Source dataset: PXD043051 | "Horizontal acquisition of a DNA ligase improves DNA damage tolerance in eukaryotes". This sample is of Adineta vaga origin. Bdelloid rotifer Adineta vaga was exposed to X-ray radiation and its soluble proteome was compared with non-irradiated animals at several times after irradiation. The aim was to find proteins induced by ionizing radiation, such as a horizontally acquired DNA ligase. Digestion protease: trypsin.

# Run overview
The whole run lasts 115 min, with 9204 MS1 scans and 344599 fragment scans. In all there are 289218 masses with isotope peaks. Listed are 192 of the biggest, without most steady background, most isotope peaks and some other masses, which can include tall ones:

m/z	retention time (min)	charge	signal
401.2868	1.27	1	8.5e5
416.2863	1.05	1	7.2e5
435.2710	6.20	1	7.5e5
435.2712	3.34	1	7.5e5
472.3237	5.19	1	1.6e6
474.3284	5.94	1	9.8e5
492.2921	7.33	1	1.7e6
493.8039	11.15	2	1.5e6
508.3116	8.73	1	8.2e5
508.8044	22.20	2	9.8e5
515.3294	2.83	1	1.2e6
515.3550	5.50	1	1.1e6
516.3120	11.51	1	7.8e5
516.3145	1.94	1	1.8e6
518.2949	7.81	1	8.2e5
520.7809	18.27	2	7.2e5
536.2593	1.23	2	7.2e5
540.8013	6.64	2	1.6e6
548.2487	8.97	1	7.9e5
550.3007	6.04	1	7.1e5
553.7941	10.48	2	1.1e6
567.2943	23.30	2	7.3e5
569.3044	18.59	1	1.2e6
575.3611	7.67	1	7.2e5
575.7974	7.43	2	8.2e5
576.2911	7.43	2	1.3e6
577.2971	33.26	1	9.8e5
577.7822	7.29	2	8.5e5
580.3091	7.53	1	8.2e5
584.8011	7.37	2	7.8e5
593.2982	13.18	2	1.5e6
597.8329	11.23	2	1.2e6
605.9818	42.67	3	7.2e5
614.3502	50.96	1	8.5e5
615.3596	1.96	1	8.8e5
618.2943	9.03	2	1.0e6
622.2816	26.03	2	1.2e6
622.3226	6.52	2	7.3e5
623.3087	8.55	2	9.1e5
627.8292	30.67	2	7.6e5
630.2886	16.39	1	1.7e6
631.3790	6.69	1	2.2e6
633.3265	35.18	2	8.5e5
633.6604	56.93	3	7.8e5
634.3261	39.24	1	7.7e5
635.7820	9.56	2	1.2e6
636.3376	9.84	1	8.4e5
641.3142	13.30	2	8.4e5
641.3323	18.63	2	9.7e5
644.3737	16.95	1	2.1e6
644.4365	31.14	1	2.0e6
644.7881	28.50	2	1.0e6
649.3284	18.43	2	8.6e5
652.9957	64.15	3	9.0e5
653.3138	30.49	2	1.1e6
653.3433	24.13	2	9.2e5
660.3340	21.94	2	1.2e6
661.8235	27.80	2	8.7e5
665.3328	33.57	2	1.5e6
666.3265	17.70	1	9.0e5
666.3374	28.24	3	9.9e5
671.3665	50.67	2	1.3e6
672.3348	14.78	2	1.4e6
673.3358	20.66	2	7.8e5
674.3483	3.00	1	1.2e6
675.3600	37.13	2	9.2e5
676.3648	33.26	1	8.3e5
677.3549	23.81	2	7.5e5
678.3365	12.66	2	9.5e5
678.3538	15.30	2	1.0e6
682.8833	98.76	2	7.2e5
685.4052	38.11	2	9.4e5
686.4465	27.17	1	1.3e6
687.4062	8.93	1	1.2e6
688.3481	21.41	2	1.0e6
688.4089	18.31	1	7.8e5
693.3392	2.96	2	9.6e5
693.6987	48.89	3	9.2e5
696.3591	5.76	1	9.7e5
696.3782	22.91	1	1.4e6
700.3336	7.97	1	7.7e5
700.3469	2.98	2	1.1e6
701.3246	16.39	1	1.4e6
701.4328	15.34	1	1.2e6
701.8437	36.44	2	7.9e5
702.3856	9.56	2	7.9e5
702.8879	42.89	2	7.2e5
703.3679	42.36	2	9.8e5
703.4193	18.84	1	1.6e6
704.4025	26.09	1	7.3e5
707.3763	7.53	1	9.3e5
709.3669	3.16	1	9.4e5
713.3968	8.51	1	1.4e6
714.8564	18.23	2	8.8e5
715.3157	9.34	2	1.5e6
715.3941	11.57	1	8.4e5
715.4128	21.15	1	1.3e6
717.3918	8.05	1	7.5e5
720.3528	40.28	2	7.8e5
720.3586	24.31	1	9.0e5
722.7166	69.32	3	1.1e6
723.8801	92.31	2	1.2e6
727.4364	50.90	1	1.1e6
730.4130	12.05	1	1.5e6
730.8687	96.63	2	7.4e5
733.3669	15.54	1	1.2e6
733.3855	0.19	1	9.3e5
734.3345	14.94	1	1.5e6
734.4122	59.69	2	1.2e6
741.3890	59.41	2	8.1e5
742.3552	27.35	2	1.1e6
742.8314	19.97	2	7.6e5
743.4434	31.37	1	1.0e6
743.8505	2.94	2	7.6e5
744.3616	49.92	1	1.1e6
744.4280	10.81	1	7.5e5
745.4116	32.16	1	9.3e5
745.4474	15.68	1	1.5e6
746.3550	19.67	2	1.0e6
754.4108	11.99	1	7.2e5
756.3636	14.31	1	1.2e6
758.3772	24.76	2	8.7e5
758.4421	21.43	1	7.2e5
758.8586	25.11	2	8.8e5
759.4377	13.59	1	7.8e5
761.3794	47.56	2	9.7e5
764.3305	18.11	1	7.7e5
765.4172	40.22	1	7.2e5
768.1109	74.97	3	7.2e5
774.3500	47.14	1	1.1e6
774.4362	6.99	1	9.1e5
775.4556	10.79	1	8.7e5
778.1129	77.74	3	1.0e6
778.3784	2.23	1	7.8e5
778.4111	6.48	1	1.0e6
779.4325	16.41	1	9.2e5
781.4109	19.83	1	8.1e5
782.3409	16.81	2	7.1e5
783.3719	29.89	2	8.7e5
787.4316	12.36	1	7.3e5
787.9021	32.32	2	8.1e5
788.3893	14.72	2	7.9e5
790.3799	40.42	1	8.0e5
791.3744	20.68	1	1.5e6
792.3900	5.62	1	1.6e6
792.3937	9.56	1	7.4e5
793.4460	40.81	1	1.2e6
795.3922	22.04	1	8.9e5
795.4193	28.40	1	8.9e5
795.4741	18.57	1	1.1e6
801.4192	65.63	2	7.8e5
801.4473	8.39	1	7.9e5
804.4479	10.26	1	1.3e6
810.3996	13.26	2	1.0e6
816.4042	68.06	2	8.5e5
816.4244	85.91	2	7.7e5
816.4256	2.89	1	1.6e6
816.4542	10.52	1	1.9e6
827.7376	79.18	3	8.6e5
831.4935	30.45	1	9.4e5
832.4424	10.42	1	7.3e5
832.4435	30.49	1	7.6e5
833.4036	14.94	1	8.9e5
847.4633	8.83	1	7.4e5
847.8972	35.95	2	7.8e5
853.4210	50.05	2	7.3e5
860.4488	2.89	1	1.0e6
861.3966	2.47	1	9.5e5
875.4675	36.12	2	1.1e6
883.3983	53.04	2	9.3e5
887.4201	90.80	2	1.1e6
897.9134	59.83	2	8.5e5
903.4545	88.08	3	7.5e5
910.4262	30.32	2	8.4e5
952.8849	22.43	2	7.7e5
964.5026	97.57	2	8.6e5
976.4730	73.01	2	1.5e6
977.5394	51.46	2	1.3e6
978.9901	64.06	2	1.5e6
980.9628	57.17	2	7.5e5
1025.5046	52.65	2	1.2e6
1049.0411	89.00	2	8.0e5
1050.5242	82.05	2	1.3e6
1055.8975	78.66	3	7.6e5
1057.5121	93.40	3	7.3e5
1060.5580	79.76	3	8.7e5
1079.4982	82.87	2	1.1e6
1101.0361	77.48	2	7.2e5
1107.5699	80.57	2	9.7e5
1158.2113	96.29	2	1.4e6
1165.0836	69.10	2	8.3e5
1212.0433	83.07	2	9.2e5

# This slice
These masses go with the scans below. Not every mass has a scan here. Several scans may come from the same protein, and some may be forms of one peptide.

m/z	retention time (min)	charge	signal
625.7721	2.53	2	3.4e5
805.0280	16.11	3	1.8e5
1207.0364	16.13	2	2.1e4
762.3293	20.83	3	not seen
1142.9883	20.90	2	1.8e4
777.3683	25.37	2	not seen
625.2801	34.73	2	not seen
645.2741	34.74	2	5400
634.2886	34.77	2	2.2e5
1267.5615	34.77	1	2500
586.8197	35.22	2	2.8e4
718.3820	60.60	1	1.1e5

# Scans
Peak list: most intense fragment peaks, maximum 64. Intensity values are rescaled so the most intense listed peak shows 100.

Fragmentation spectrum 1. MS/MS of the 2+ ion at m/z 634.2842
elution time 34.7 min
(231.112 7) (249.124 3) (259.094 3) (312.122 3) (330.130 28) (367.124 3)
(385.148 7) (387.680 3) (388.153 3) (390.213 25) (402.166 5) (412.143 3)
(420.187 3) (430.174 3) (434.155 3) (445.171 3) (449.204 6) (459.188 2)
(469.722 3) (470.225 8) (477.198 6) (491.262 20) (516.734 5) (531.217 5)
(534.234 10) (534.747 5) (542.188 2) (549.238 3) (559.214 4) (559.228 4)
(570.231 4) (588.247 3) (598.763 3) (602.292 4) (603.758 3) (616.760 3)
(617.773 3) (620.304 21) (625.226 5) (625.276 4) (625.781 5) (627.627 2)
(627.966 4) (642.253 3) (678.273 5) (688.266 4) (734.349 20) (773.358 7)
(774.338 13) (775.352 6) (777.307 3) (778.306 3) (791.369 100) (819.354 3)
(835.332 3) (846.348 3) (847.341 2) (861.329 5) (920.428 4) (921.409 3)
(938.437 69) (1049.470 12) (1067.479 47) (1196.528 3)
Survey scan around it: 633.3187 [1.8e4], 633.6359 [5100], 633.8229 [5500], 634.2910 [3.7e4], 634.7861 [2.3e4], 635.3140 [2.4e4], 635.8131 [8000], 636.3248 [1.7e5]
Assigned peaks:
* 390.213 = y3
* 491.262 = y4
* 620.304 = y5
* 734.349 = y6
* 791.369 = y7
* 938.437 = y8
* 469.722 = y8++
* 1067.479 = y9
* 1196.528 = y10
* 598.763 = y10++
* 330.130 = b3
* 477.198 = b4
* 777.307 = b7
* 602.292 = y5-H2O
* 773.358 = y7-H2O
* 774.338 = y7-NH3
* 920.428 = y8-H2O
* 921.409 = y8-NH3
* 1049.470 = y9-H2O
* 312.122 = b3-H2O
* 459.188 = b4-H2O
* 861.329 = b8-NH3
* 449.204 = a4
* 625.276 = p-H2O++
* 259.094 = internal EE
* 531.217 = internal NETW
* 625.781 = p-H2O++ isotope
Match: AEEFGNETWGK (confidence 99%)

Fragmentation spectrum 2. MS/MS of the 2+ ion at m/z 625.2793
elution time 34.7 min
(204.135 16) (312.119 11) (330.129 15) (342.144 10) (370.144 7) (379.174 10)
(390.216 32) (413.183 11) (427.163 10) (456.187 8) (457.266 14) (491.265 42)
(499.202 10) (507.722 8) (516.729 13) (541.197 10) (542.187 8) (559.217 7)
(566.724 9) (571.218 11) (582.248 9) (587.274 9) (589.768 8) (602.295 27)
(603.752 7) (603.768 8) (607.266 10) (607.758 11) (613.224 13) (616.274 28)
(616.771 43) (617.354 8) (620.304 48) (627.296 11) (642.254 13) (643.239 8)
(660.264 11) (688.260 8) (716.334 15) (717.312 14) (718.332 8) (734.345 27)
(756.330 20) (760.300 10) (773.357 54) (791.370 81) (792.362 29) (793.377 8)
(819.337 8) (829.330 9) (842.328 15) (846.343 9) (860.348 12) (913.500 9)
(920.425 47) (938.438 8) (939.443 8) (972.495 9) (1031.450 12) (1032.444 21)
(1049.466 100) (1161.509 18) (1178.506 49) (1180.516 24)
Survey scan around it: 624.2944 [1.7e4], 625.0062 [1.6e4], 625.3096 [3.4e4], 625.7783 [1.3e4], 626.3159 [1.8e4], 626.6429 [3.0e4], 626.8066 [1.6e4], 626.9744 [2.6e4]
Assigned peaks:
* 204.135 = y2
* 390.216 = y3
* 491.265 = y4
* 602.295 = y5
* 716.334 = y6
* 773.357 = y7
* 920.425 = y8
* 1049.466 = y9
* 1178.506 = y10
* 589.768 = y10++
* 330.129 = b3
* 860.348 = b8
* 756.330 = y7-NH3
* 1031.450 = y9-H2O
* 1032.444 = y9-NH3
* 516.729 = y9-NH3++
* 312.119 = b3-H2O
* 842.328 = b8-H2O
* 616.274 = p-H2O++
* 616.771 = p-NH3++
* 456.187 = internal E(-h2o)TWG
Match: AEEFGNE(-h2o)TWGK (confidence 45%); else AEE(-h2o)FGNETWGK (confidence 5%)

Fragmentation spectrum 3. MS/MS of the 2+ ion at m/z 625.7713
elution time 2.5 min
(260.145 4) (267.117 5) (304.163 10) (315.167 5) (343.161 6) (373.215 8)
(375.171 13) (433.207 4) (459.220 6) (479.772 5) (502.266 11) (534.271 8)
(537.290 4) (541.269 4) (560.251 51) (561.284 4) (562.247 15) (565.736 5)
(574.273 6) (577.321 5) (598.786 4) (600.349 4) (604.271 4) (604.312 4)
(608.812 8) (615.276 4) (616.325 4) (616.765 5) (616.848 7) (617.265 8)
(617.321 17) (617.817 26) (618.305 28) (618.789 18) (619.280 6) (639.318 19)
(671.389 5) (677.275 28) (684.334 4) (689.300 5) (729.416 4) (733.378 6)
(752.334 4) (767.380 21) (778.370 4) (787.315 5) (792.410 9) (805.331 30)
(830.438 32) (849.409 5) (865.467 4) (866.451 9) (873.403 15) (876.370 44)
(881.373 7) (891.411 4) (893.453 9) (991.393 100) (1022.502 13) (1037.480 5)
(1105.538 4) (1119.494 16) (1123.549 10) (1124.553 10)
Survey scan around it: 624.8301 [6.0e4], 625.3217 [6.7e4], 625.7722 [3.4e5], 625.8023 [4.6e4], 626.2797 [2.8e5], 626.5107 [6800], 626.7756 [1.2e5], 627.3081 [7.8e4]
Assigned peaks: -
Match: not identified

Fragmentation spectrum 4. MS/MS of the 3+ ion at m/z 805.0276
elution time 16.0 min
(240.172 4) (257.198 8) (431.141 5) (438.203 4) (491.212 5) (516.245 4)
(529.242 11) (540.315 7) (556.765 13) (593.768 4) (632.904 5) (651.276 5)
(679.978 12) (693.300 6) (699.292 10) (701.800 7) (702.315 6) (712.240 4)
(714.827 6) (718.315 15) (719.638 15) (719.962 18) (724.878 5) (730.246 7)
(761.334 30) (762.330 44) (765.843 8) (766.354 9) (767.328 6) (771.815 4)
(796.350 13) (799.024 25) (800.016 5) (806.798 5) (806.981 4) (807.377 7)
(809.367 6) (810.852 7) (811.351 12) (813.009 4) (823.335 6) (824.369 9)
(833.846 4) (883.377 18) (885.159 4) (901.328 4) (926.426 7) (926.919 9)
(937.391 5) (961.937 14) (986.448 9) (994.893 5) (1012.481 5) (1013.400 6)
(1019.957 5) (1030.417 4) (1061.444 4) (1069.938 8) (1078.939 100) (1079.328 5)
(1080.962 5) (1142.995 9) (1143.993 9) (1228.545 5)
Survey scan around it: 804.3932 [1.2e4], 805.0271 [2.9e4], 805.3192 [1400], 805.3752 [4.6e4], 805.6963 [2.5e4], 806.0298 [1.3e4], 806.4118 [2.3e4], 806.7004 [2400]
Assigned peaks:
* 699.292 = y6
* 796.350 = y7
* 257.198 = b2
* 540.315 = b5
* 986.448 = b9
* 529.242 = b10++
* 593.768 = b11++
* 651.276 = b12++
* 761.334 = y14-H2O++
* 240.172 = b2-NH3
Match: KKPADEDSDAEDNKAPHADDEL selected as M+3 (confidence 65%); else KKPADEDSDAEDN(deam)KAPHADDEL selected as M+2 (confidence 25%)

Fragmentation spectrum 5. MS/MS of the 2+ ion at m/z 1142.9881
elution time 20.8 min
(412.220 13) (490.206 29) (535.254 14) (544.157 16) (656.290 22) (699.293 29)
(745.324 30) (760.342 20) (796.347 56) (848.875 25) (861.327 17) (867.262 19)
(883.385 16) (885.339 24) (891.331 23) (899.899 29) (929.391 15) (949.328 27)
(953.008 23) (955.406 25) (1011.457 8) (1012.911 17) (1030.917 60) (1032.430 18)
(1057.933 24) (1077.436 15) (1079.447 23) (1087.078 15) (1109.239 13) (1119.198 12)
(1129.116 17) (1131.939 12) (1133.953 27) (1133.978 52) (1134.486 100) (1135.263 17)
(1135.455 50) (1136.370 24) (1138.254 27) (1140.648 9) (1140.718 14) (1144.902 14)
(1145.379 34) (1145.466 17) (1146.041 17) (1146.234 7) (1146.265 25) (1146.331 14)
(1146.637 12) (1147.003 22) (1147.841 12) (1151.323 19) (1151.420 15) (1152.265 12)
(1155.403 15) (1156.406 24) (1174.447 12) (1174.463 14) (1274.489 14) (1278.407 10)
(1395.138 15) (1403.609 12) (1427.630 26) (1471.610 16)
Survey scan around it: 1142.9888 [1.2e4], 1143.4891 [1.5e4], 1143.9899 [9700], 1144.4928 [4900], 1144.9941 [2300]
Assigned peaks:
* 699.293 = y6
* 796.347 = y7
* 1077.436 = y20++
* 412.220 = b4
* 656.290 = b6
* 929.391 = b9
Match: KPADEDSDAEDNKAPHADDEL selected as M+3 (confidence 45%); else KPADEDSDAEDN(deam)KAPHADDEL selected as M+2 (confidence 10%)

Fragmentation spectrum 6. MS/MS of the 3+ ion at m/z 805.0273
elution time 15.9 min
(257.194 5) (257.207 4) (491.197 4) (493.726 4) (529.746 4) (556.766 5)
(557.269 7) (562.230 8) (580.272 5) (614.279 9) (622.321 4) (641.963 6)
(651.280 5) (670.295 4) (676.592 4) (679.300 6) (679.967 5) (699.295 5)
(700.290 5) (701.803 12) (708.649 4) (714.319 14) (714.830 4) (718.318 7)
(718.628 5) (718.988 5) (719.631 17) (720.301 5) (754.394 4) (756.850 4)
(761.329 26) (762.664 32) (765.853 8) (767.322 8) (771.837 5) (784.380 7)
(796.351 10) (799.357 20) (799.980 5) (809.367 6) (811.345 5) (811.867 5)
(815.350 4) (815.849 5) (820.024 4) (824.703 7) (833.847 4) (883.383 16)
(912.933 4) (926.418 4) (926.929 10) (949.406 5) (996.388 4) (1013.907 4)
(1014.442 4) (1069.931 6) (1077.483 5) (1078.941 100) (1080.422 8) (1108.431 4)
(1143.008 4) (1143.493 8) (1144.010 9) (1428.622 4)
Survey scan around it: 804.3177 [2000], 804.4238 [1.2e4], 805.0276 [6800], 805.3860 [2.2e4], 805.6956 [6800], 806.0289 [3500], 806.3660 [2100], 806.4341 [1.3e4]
Assigned peaks:
* 491.197 = y4
* 562.230 = y5
* 699.295 = y6
* 796.351 = y7
* 718.628 = y20+++
* 257.194 = b2
* 784.380 = b7
* 493.726 = b9++
* 651.280 = b12++
* 761.329 = y14-H2O++
* 799.357 = b15-NH3++
Match: KKPADEDSDAEDNKAPHADDEL selected as M+3 (confidence 60%); else KKPADEDSDAEDN(deam)KAPHADDEL selected as M+2 (confidence 30%)

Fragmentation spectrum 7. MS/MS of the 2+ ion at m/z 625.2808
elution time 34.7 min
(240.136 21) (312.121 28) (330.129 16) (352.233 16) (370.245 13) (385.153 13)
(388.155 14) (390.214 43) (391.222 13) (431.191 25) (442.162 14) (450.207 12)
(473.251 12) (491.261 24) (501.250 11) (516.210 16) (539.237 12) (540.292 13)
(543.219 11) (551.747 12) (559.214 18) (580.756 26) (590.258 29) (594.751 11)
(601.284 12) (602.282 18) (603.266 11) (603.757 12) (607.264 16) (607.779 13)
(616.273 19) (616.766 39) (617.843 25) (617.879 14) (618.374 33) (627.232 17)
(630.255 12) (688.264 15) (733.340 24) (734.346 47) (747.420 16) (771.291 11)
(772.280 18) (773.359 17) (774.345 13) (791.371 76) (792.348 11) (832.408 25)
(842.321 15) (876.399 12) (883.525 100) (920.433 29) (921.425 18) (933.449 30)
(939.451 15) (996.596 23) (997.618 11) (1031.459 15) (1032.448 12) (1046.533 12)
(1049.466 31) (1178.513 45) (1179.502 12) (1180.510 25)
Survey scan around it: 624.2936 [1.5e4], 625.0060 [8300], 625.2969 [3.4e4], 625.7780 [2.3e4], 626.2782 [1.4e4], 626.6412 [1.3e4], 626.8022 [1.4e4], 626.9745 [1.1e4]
Assigned peaks:
* 390.214 = y3
* 491.261 = y4
* 734.346 = y6
* 791.371 = y7
* 1049.466 = y9
* 1178.513 = y10
* 312.121 = b3
* 516.210 = b5
* 630.255 = b6
* 473.251 = y4-H2O
* 773.359 = y7-H2O
* 774.345 = y7-NH3
* 920.433 = y8-H2O
* 921.425 = y8-NH3
* 1031.459 = y9-H2O
* 1032.448 = y9-NH3
* 580.756 = y10-H2O++
* 842.321 = b8-H2O
* 616.273 = p-H2O++
* 616.766 = p-NH3++
Match: AEE(-h2o)FGNETWGK (confidence 40%)

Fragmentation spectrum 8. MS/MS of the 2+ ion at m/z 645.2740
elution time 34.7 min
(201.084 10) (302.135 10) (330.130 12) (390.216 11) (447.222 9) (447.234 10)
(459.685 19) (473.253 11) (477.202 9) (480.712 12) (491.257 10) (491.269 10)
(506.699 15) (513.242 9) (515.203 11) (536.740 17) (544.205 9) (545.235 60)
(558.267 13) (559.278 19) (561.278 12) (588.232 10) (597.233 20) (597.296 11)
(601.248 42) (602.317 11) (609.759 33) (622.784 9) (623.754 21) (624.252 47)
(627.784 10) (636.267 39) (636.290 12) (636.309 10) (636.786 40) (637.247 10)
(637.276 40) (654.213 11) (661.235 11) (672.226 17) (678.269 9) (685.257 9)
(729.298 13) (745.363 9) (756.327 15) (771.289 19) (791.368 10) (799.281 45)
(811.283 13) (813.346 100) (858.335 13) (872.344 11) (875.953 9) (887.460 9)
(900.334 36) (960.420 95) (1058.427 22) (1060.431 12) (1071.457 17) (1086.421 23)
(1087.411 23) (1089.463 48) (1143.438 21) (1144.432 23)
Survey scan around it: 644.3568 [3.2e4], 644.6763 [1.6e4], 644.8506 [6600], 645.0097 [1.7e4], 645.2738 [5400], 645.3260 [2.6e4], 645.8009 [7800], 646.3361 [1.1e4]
Against scan 1, the neutral mass is about 21.98 Da heavier. Shared peaks include that scan's b3, b4, y3 and y4. Shifted by that mass, divided by the ion's charge: that scan's b7 to 799.281, y6 to 756.327, y7 to 813.346, y8 to 960.420, y8++ to 480.712.
Assigned peaks:
* 390.216 = y3
* 491.257 = y4
* 756.327 = y6
* 813.346 = y7
* 960.420 = y8
* 480.712 = y8++
* 1089.463 = y9
* 545.235 = y9++
* 609.759 = y10++
* 201.084 = b2
* 330.130 = b3
* 477.202 = b4
* 799.281 = b7
* 900.334 = b8
* 1086.421 = b9
* 1143.438 = b10
* 473.253 = y4-H2O
* 1071.457 = y9-H2O
* 601.248 = y10-NH3++
* 302.135 = a3
* 771.289 = a7
* 872.344 = a8
* 636.267 = p-H2O++
* 1144.432 = b10 isotope
Match: AEEFGNETWGK + a sodium ion in place of a proton (+21.982 Da) (site open) (confidence 90%)

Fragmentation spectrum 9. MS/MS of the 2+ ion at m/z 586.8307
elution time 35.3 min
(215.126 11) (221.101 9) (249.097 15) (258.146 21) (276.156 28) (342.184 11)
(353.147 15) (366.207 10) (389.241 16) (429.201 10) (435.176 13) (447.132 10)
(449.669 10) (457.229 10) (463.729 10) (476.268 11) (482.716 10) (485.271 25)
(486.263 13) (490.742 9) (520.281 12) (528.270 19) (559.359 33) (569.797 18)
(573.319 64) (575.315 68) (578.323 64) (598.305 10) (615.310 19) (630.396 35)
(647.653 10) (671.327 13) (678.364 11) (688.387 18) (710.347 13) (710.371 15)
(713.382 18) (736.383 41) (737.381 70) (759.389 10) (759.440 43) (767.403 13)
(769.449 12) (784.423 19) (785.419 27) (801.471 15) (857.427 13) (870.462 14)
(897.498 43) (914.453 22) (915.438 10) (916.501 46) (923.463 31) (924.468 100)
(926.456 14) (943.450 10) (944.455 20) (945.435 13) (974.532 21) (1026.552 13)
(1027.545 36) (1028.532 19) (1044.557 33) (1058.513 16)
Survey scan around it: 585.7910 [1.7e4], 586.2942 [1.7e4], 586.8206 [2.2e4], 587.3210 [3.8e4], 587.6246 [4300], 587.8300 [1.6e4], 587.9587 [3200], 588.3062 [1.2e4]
Assigned peaks:
* 276.156 = y2
* 389.241 = y3
* 688.387 = y6
* 801.471 = y7
* 916.501 = y8
* 1044.557 = y9
* 485.271 = b4
* 713.382 = b6
* 784.423 = b7
* 897.498 = b8
* 1026.552 = b9
* 258.146 = y2-H2O
* 767.403 = b7-NH3
* 578.323 = p-NH3++
* 429.201 = internal DAIE
* 457.229 = internal DLID
Match: KQDLIDAIEK (confidence 99%)

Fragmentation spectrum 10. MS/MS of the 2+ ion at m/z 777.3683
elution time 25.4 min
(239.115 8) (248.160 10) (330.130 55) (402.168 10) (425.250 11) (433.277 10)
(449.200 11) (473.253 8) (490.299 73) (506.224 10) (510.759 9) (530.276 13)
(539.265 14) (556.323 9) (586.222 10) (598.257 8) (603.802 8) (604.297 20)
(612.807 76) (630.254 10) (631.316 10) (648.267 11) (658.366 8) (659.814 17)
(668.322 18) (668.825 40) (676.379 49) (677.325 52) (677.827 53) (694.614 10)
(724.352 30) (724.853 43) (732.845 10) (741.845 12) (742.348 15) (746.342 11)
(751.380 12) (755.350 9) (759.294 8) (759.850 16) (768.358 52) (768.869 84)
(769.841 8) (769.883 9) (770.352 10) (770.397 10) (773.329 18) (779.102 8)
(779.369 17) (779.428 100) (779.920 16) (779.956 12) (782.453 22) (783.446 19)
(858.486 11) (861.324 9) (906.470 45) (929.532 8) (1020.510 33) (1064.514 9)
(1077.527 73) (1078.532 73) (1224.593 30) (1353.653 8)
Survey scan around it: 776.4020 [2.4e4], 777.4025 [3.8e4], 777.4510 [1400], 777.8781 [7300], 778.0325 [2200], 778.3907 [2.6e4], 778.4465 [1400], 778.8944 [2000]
Compared with scan 1, this peptide measures about 286.17 Da heavier. The peaks in common include scan 1's b3. Shifted by that mass: scan 1's y3 to 676.379 (y5 here), y5 to 906.470 (y7 here), y6 to 1020.510 (y8 here), y7 to 1077.527 (y9 here), y8 to 1224.593 (y10 here).
Assigned peaks:
* 248.160 = y2
* 433.277 = y3
* 490.299 = y4
* 676.379 = y5
* 906.470 = y7
* 1020.510 = y8
* 510.759 = y8++
* 1077.527 = y9
* 539.265 = y9++
* 1224.593 = y10
* 612.807 = y10++
* 1353.653 = y11
* 677.325 = y11++
* 741.845 = y12++
* 330.130 = b3
* 648.267 = b6
* 658.366 = y5-H2O
* 603.802 = y10-H2O++
* 604.297 = y10-NH3++
* 668.322 = y11-H2O++
* 732.845 = y12-H2O++
* 630.254 = b6-H2O
* 759.294 = b7-H2O
* 861.324 = b8-NH3
* 768.358 = p-H2O++
* 530.276 = internal TWGK(cam)
* 677.827 = y11++ isotope
* 742.348 = y12++ isotope
* 1078.532 = y9 isotope
Match: AEEFGNETWGK(cam)TK (confidence 90%)

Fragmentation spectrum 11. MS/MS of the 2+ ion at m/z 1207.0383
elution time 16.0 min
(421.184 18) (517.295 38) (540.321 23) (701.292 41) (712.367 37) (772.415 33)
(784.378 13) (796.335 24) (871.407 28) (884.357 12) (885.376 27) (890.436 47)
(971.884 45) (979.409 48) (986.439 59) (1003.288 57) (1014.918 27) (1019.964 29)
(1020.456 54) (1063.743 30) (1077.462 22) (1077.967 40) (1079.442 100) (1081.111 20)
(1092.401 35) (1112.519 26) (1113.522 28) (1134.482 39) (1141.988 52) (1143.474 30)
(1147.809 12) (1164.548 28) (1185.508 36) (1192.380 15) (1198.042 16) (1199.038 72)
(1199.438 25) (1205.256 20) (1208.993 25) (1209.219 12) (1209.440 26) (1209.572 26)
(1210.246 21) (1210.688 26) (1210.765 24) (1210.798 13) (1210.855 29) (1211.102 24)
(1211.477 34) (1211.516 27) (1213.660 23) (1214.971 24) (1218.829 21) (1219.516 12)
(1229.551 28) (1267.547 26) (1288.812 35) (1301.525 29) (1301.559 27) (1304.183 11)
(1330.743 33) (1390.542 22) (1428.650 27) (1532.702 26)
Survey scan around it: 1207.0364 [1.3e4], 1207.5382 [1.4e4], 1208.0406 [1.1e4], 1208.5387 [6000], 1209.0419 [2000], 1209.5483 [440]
Assigned peaks:
* 796.335 = y7
* 1077.462 = y20++
* 540.321 = b5
* 784.378 = b7
* 871.407 = b8
* 986.439 = b9
* 1301.559 = b12
* 1077.967 = y20++ isotope
Match: KKPADEDSDAEDNKAPHADDEL selected as M+3 (confidence 35%); else KKPADEDSDAEDN(deam)KAPHADDEL selected as M+2 (confidence 10%)

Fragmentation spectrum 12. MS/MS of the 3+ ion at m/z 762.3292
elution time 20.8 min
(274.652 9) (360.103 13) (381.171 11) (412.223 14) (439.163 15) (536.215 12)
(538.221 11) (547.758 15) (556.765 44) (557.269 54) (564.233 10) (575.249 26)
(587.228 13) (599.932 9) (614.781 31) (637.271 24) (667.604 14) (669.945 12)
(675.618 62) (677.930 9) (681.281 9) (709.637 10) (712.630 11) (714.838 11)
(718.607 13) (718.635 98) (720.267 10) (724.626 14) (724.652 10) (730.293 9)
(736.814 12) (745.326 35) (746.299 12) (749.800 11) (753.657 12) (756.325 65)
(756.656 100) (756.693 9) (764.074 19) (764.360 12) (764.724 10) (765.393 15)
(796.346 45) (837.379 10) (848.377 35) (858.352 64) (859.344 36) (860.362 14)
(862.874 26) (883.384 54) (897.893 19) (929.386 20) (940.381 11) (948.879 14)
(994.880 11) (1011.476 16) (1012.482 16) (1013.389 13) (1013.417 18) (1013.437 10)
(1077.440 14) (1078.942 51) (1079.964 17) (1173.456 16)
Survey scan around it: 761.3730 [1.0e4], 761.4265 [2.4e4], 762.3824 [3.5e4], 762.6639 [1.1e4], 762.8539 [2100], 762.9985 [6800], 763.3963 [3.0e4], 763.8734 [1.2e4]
Assigned peaks:
* 796.346 = y7
* 1077.440 = y20++
* 718.635 = y20+++
* 412.223 = b4
* 858.352 = b8
* 929.386 = b9
* 1173.456 = b11
* 587.228 = b11++
* 681.281 = y6-H2O
Match: KPADEDSDAEDNKAPHADDEL selected as M+3 (confidence 80%); else KPADEDSDAEDN(deam)KAPHADDEL selected as M+2 (confidence 5%)

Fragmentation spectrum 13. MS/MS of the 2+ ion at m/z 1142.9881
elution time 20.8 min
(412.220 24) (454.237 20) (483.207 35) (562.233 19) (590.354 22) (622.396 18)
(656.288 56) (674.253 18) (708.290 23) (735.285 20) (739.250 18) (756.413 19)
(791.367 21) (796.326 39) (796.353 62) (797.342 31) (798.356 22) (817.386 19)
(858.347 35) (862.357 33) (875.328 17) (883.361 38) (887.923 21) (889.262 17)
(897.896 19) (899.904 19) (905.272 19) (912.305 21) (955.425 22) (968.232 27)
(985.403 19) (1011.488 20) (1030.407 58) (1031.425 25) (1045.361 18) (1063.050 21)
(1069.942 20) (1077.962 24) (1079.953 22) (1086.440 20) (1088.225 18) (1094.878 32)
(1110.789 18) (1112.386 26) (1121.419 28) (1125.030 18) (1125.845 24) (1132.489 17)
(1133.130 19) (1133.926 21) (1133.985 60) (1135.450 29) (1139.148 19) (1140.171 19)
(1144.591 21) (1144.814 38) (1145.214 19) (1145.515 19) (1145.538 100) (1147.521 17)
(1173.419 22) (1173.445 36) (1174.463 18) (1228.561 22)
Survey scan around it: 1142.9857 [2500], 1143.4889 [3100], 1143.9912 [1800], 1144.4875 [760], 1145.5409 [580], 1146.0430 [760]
Assigned peaks:
* 562.233 = y5
* 796.353 = y7
* 412.220 = b4
* 656.288 = b6
* 858.347 = b8
* 1173.445 = b11
* 708.290 = b13++
* 862.357 = y16-H2O++
* 1132.489 = p-H2O++
Match: KPADEDSDAEDNKAPHADDEL selected as M+3 (confidence 25%); else KPADEDSDAEDN(deam)KAPHADDEL selected as M+2 (confidence 15%)

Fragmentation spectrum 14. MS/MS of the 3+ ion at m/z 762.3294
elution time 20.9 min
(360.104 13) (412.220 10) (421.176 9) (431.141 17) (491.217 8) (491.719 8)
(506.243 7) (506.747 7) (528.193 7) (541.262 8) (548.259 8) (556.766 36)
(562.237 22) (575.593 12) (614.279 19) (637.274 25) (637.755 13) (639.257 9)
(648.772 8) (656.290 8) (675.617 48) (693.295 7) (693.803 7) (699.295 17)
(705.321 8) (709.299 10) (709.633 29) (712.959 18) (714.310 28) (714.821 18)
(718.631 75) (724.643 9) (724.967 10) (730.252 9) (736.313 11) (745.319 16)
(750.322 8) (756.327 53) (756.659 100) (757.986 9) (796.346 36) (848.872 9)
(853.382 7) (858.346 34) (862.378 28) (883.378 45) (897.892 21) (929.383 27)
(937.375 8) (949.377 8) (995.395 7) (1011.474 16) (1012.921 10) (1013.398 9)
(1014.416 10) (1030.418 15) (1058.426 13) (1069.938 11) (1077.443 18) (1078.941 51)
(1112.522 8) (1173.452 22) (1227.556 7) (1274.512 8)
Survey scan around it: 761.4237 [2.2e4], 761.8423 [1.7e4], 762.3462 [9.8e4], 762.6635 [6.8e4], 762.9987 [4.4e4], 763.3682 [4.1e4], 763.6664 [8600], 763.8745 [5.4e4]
Assigned peaks:
* 562.237 = y5
* 699.295 = y6
* 796.346 = y7
* 1077.443 = y20++
* 718.631 = y20+++
* 412.220 = b4
* 541.262 = b5
* 656.290 = b6
* 858.346 = b8
* 929.383 = b9
* 1058.426 = b10
* 1173.452 = b11
* 639.257 = b6-NH3
Match: KPADEDSDAEDNKAPHADDEL selected as M+3 (confidence 95%)

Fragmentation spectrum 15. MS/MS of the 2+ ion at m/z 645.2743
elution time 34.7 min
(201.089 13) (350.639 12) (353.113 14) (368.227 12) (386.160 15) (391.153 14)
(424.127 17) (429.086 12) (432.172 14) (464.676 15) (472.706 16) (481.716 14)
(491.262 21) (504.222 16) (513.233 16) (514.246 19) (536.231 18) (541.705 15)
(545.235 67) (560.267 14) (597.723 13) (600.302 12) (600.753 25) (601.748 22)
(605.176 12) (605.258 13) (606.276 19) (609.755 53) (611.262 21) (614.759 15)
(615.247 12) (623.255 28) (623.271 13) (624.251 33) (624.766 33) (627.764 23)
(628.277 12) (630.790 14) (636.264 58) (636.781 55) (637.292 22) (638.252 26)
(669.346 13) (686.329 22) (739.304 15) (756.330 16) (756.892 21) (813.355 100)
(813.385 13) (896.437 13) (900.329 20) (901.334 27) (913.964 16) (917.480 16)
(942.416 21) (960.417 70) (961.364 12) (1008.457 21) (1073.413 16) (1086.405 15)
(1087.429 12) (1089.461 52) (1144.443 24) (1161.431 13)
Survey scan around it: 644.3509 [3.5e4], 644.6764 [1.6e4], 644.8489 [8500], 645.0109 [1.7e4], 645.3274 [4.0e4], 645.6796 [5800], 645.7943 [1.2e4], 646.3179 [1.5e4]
Same precursor as scan 8 and at about the same time. The peaks in common include that scan's b9, y4, y6, y7, y8, y9, y9++ and y10++.
Assigned peaks:
* 491.262 = y4
* 756.330 = y6
* 813.355 = y7
* 960.417 = y8
* 1089.461 = y9
* 545.235 = y9++
* 609.755 = y10++
* 201.089 = b2
* 900.329 = b8
* 1086.405 = b9
* 739.304 = y6-NH3
* 942.416 = y8-H2O
* 536.231 = y9-H2O++
* 600.753 = y10-H2O++
* 636.264 = p-H2O++
Match: AEEFGNETWGK, carrying a sodium ion in place of a proton (+21.982 Da) at an undetermined site (confidence 90%)

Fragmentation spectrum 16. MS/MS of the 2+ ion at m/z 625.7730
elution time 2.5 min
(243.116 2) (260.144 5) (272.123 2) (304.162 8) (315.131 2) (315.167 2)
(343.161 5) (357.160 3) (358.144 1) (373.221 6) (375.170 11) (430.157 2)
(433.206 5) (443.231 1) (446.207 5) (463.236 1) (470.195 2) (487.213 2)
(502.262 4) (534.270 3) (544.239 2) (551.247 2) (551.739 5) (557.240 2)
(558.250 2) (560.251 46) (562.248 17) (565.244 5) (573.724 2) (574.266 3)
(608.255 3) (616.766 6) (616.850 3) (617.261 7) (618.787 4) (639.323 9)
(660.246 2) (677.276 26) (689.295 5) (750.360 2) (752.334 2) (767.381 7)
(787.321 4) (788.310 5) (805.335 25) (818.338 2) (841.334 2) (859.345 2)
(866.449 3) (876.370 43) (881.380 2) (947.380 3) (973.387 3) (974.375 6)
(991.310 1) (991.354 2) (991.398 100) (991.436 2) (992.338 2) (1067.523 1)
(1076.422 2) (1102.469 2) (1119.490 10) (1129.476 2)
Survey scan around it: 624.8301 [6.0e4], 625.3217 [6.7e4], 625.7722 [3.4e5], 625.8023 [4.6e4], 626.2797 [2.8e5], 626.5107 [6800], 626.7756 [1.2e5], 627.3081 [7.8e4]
Assigned peaks: -
Match: not identified

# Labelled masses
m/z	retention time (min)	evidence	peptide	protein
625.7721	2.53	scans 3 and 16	unknown	-
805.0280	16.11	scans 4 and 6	KKPADEDSDAEDNKAPHADDEL selected as M+3 (uncertain)	Calreticulin (A0A816GCT8)
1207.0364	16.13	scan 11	KKPADEDSDAEDNKAPHADDEL selected as M+3 (only a guess)	Calreticulin (A0A816GCT8), if the peptide is right
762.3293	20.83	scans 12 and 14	KPADEDSDAEDNKAPHADDEL selected as M+3	Calreticulin (A0A816GCT8)
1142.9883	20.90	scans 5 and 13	KPADEDSDAEDNKAPHADDEL selected as M+3 (only a guess)	Calreticulin (A0A816GCT8), if the peptide is right
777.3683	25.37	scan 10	AEEFGNETWGK(cam)TK	Calreticulin (A0A816GCT8)
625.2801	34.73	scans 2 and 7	AEEFGNE(-h2o)TWGK (only a guess)	Calreticulin (A0A816GCT8), if the peptide is right
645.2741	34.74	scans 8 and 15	AEEFGNETWGK + a sodium ion in place of a proton (+21.982 Da) (site open)	Calreticulin (A0A816GCT8)
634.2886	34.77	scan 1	AEEFGNETWGK	Calreticulin (A0A816GCT8)
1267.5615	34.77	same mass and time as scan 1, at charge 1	AEEFGNETWGK	Calreticulin (A0A816GCT8)
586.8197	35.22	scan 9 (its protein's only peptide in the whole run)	KQDLIDAIEK	DNA helicase (A0A818WUZ9) (rests on one peptide)
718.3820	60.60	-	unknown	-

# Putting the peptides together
- Scans 1, 4, 6, 8, 10, 12, 14 and 15: 4 peptides of Calreticulin (XAT740_LOCUS58979, A0A816GCT8, Adineta ricciae). These scans cover residues 338-350 and 382-403 of its 403 residues. Scans 2, 5, 7, 11 and 13 may belong here too.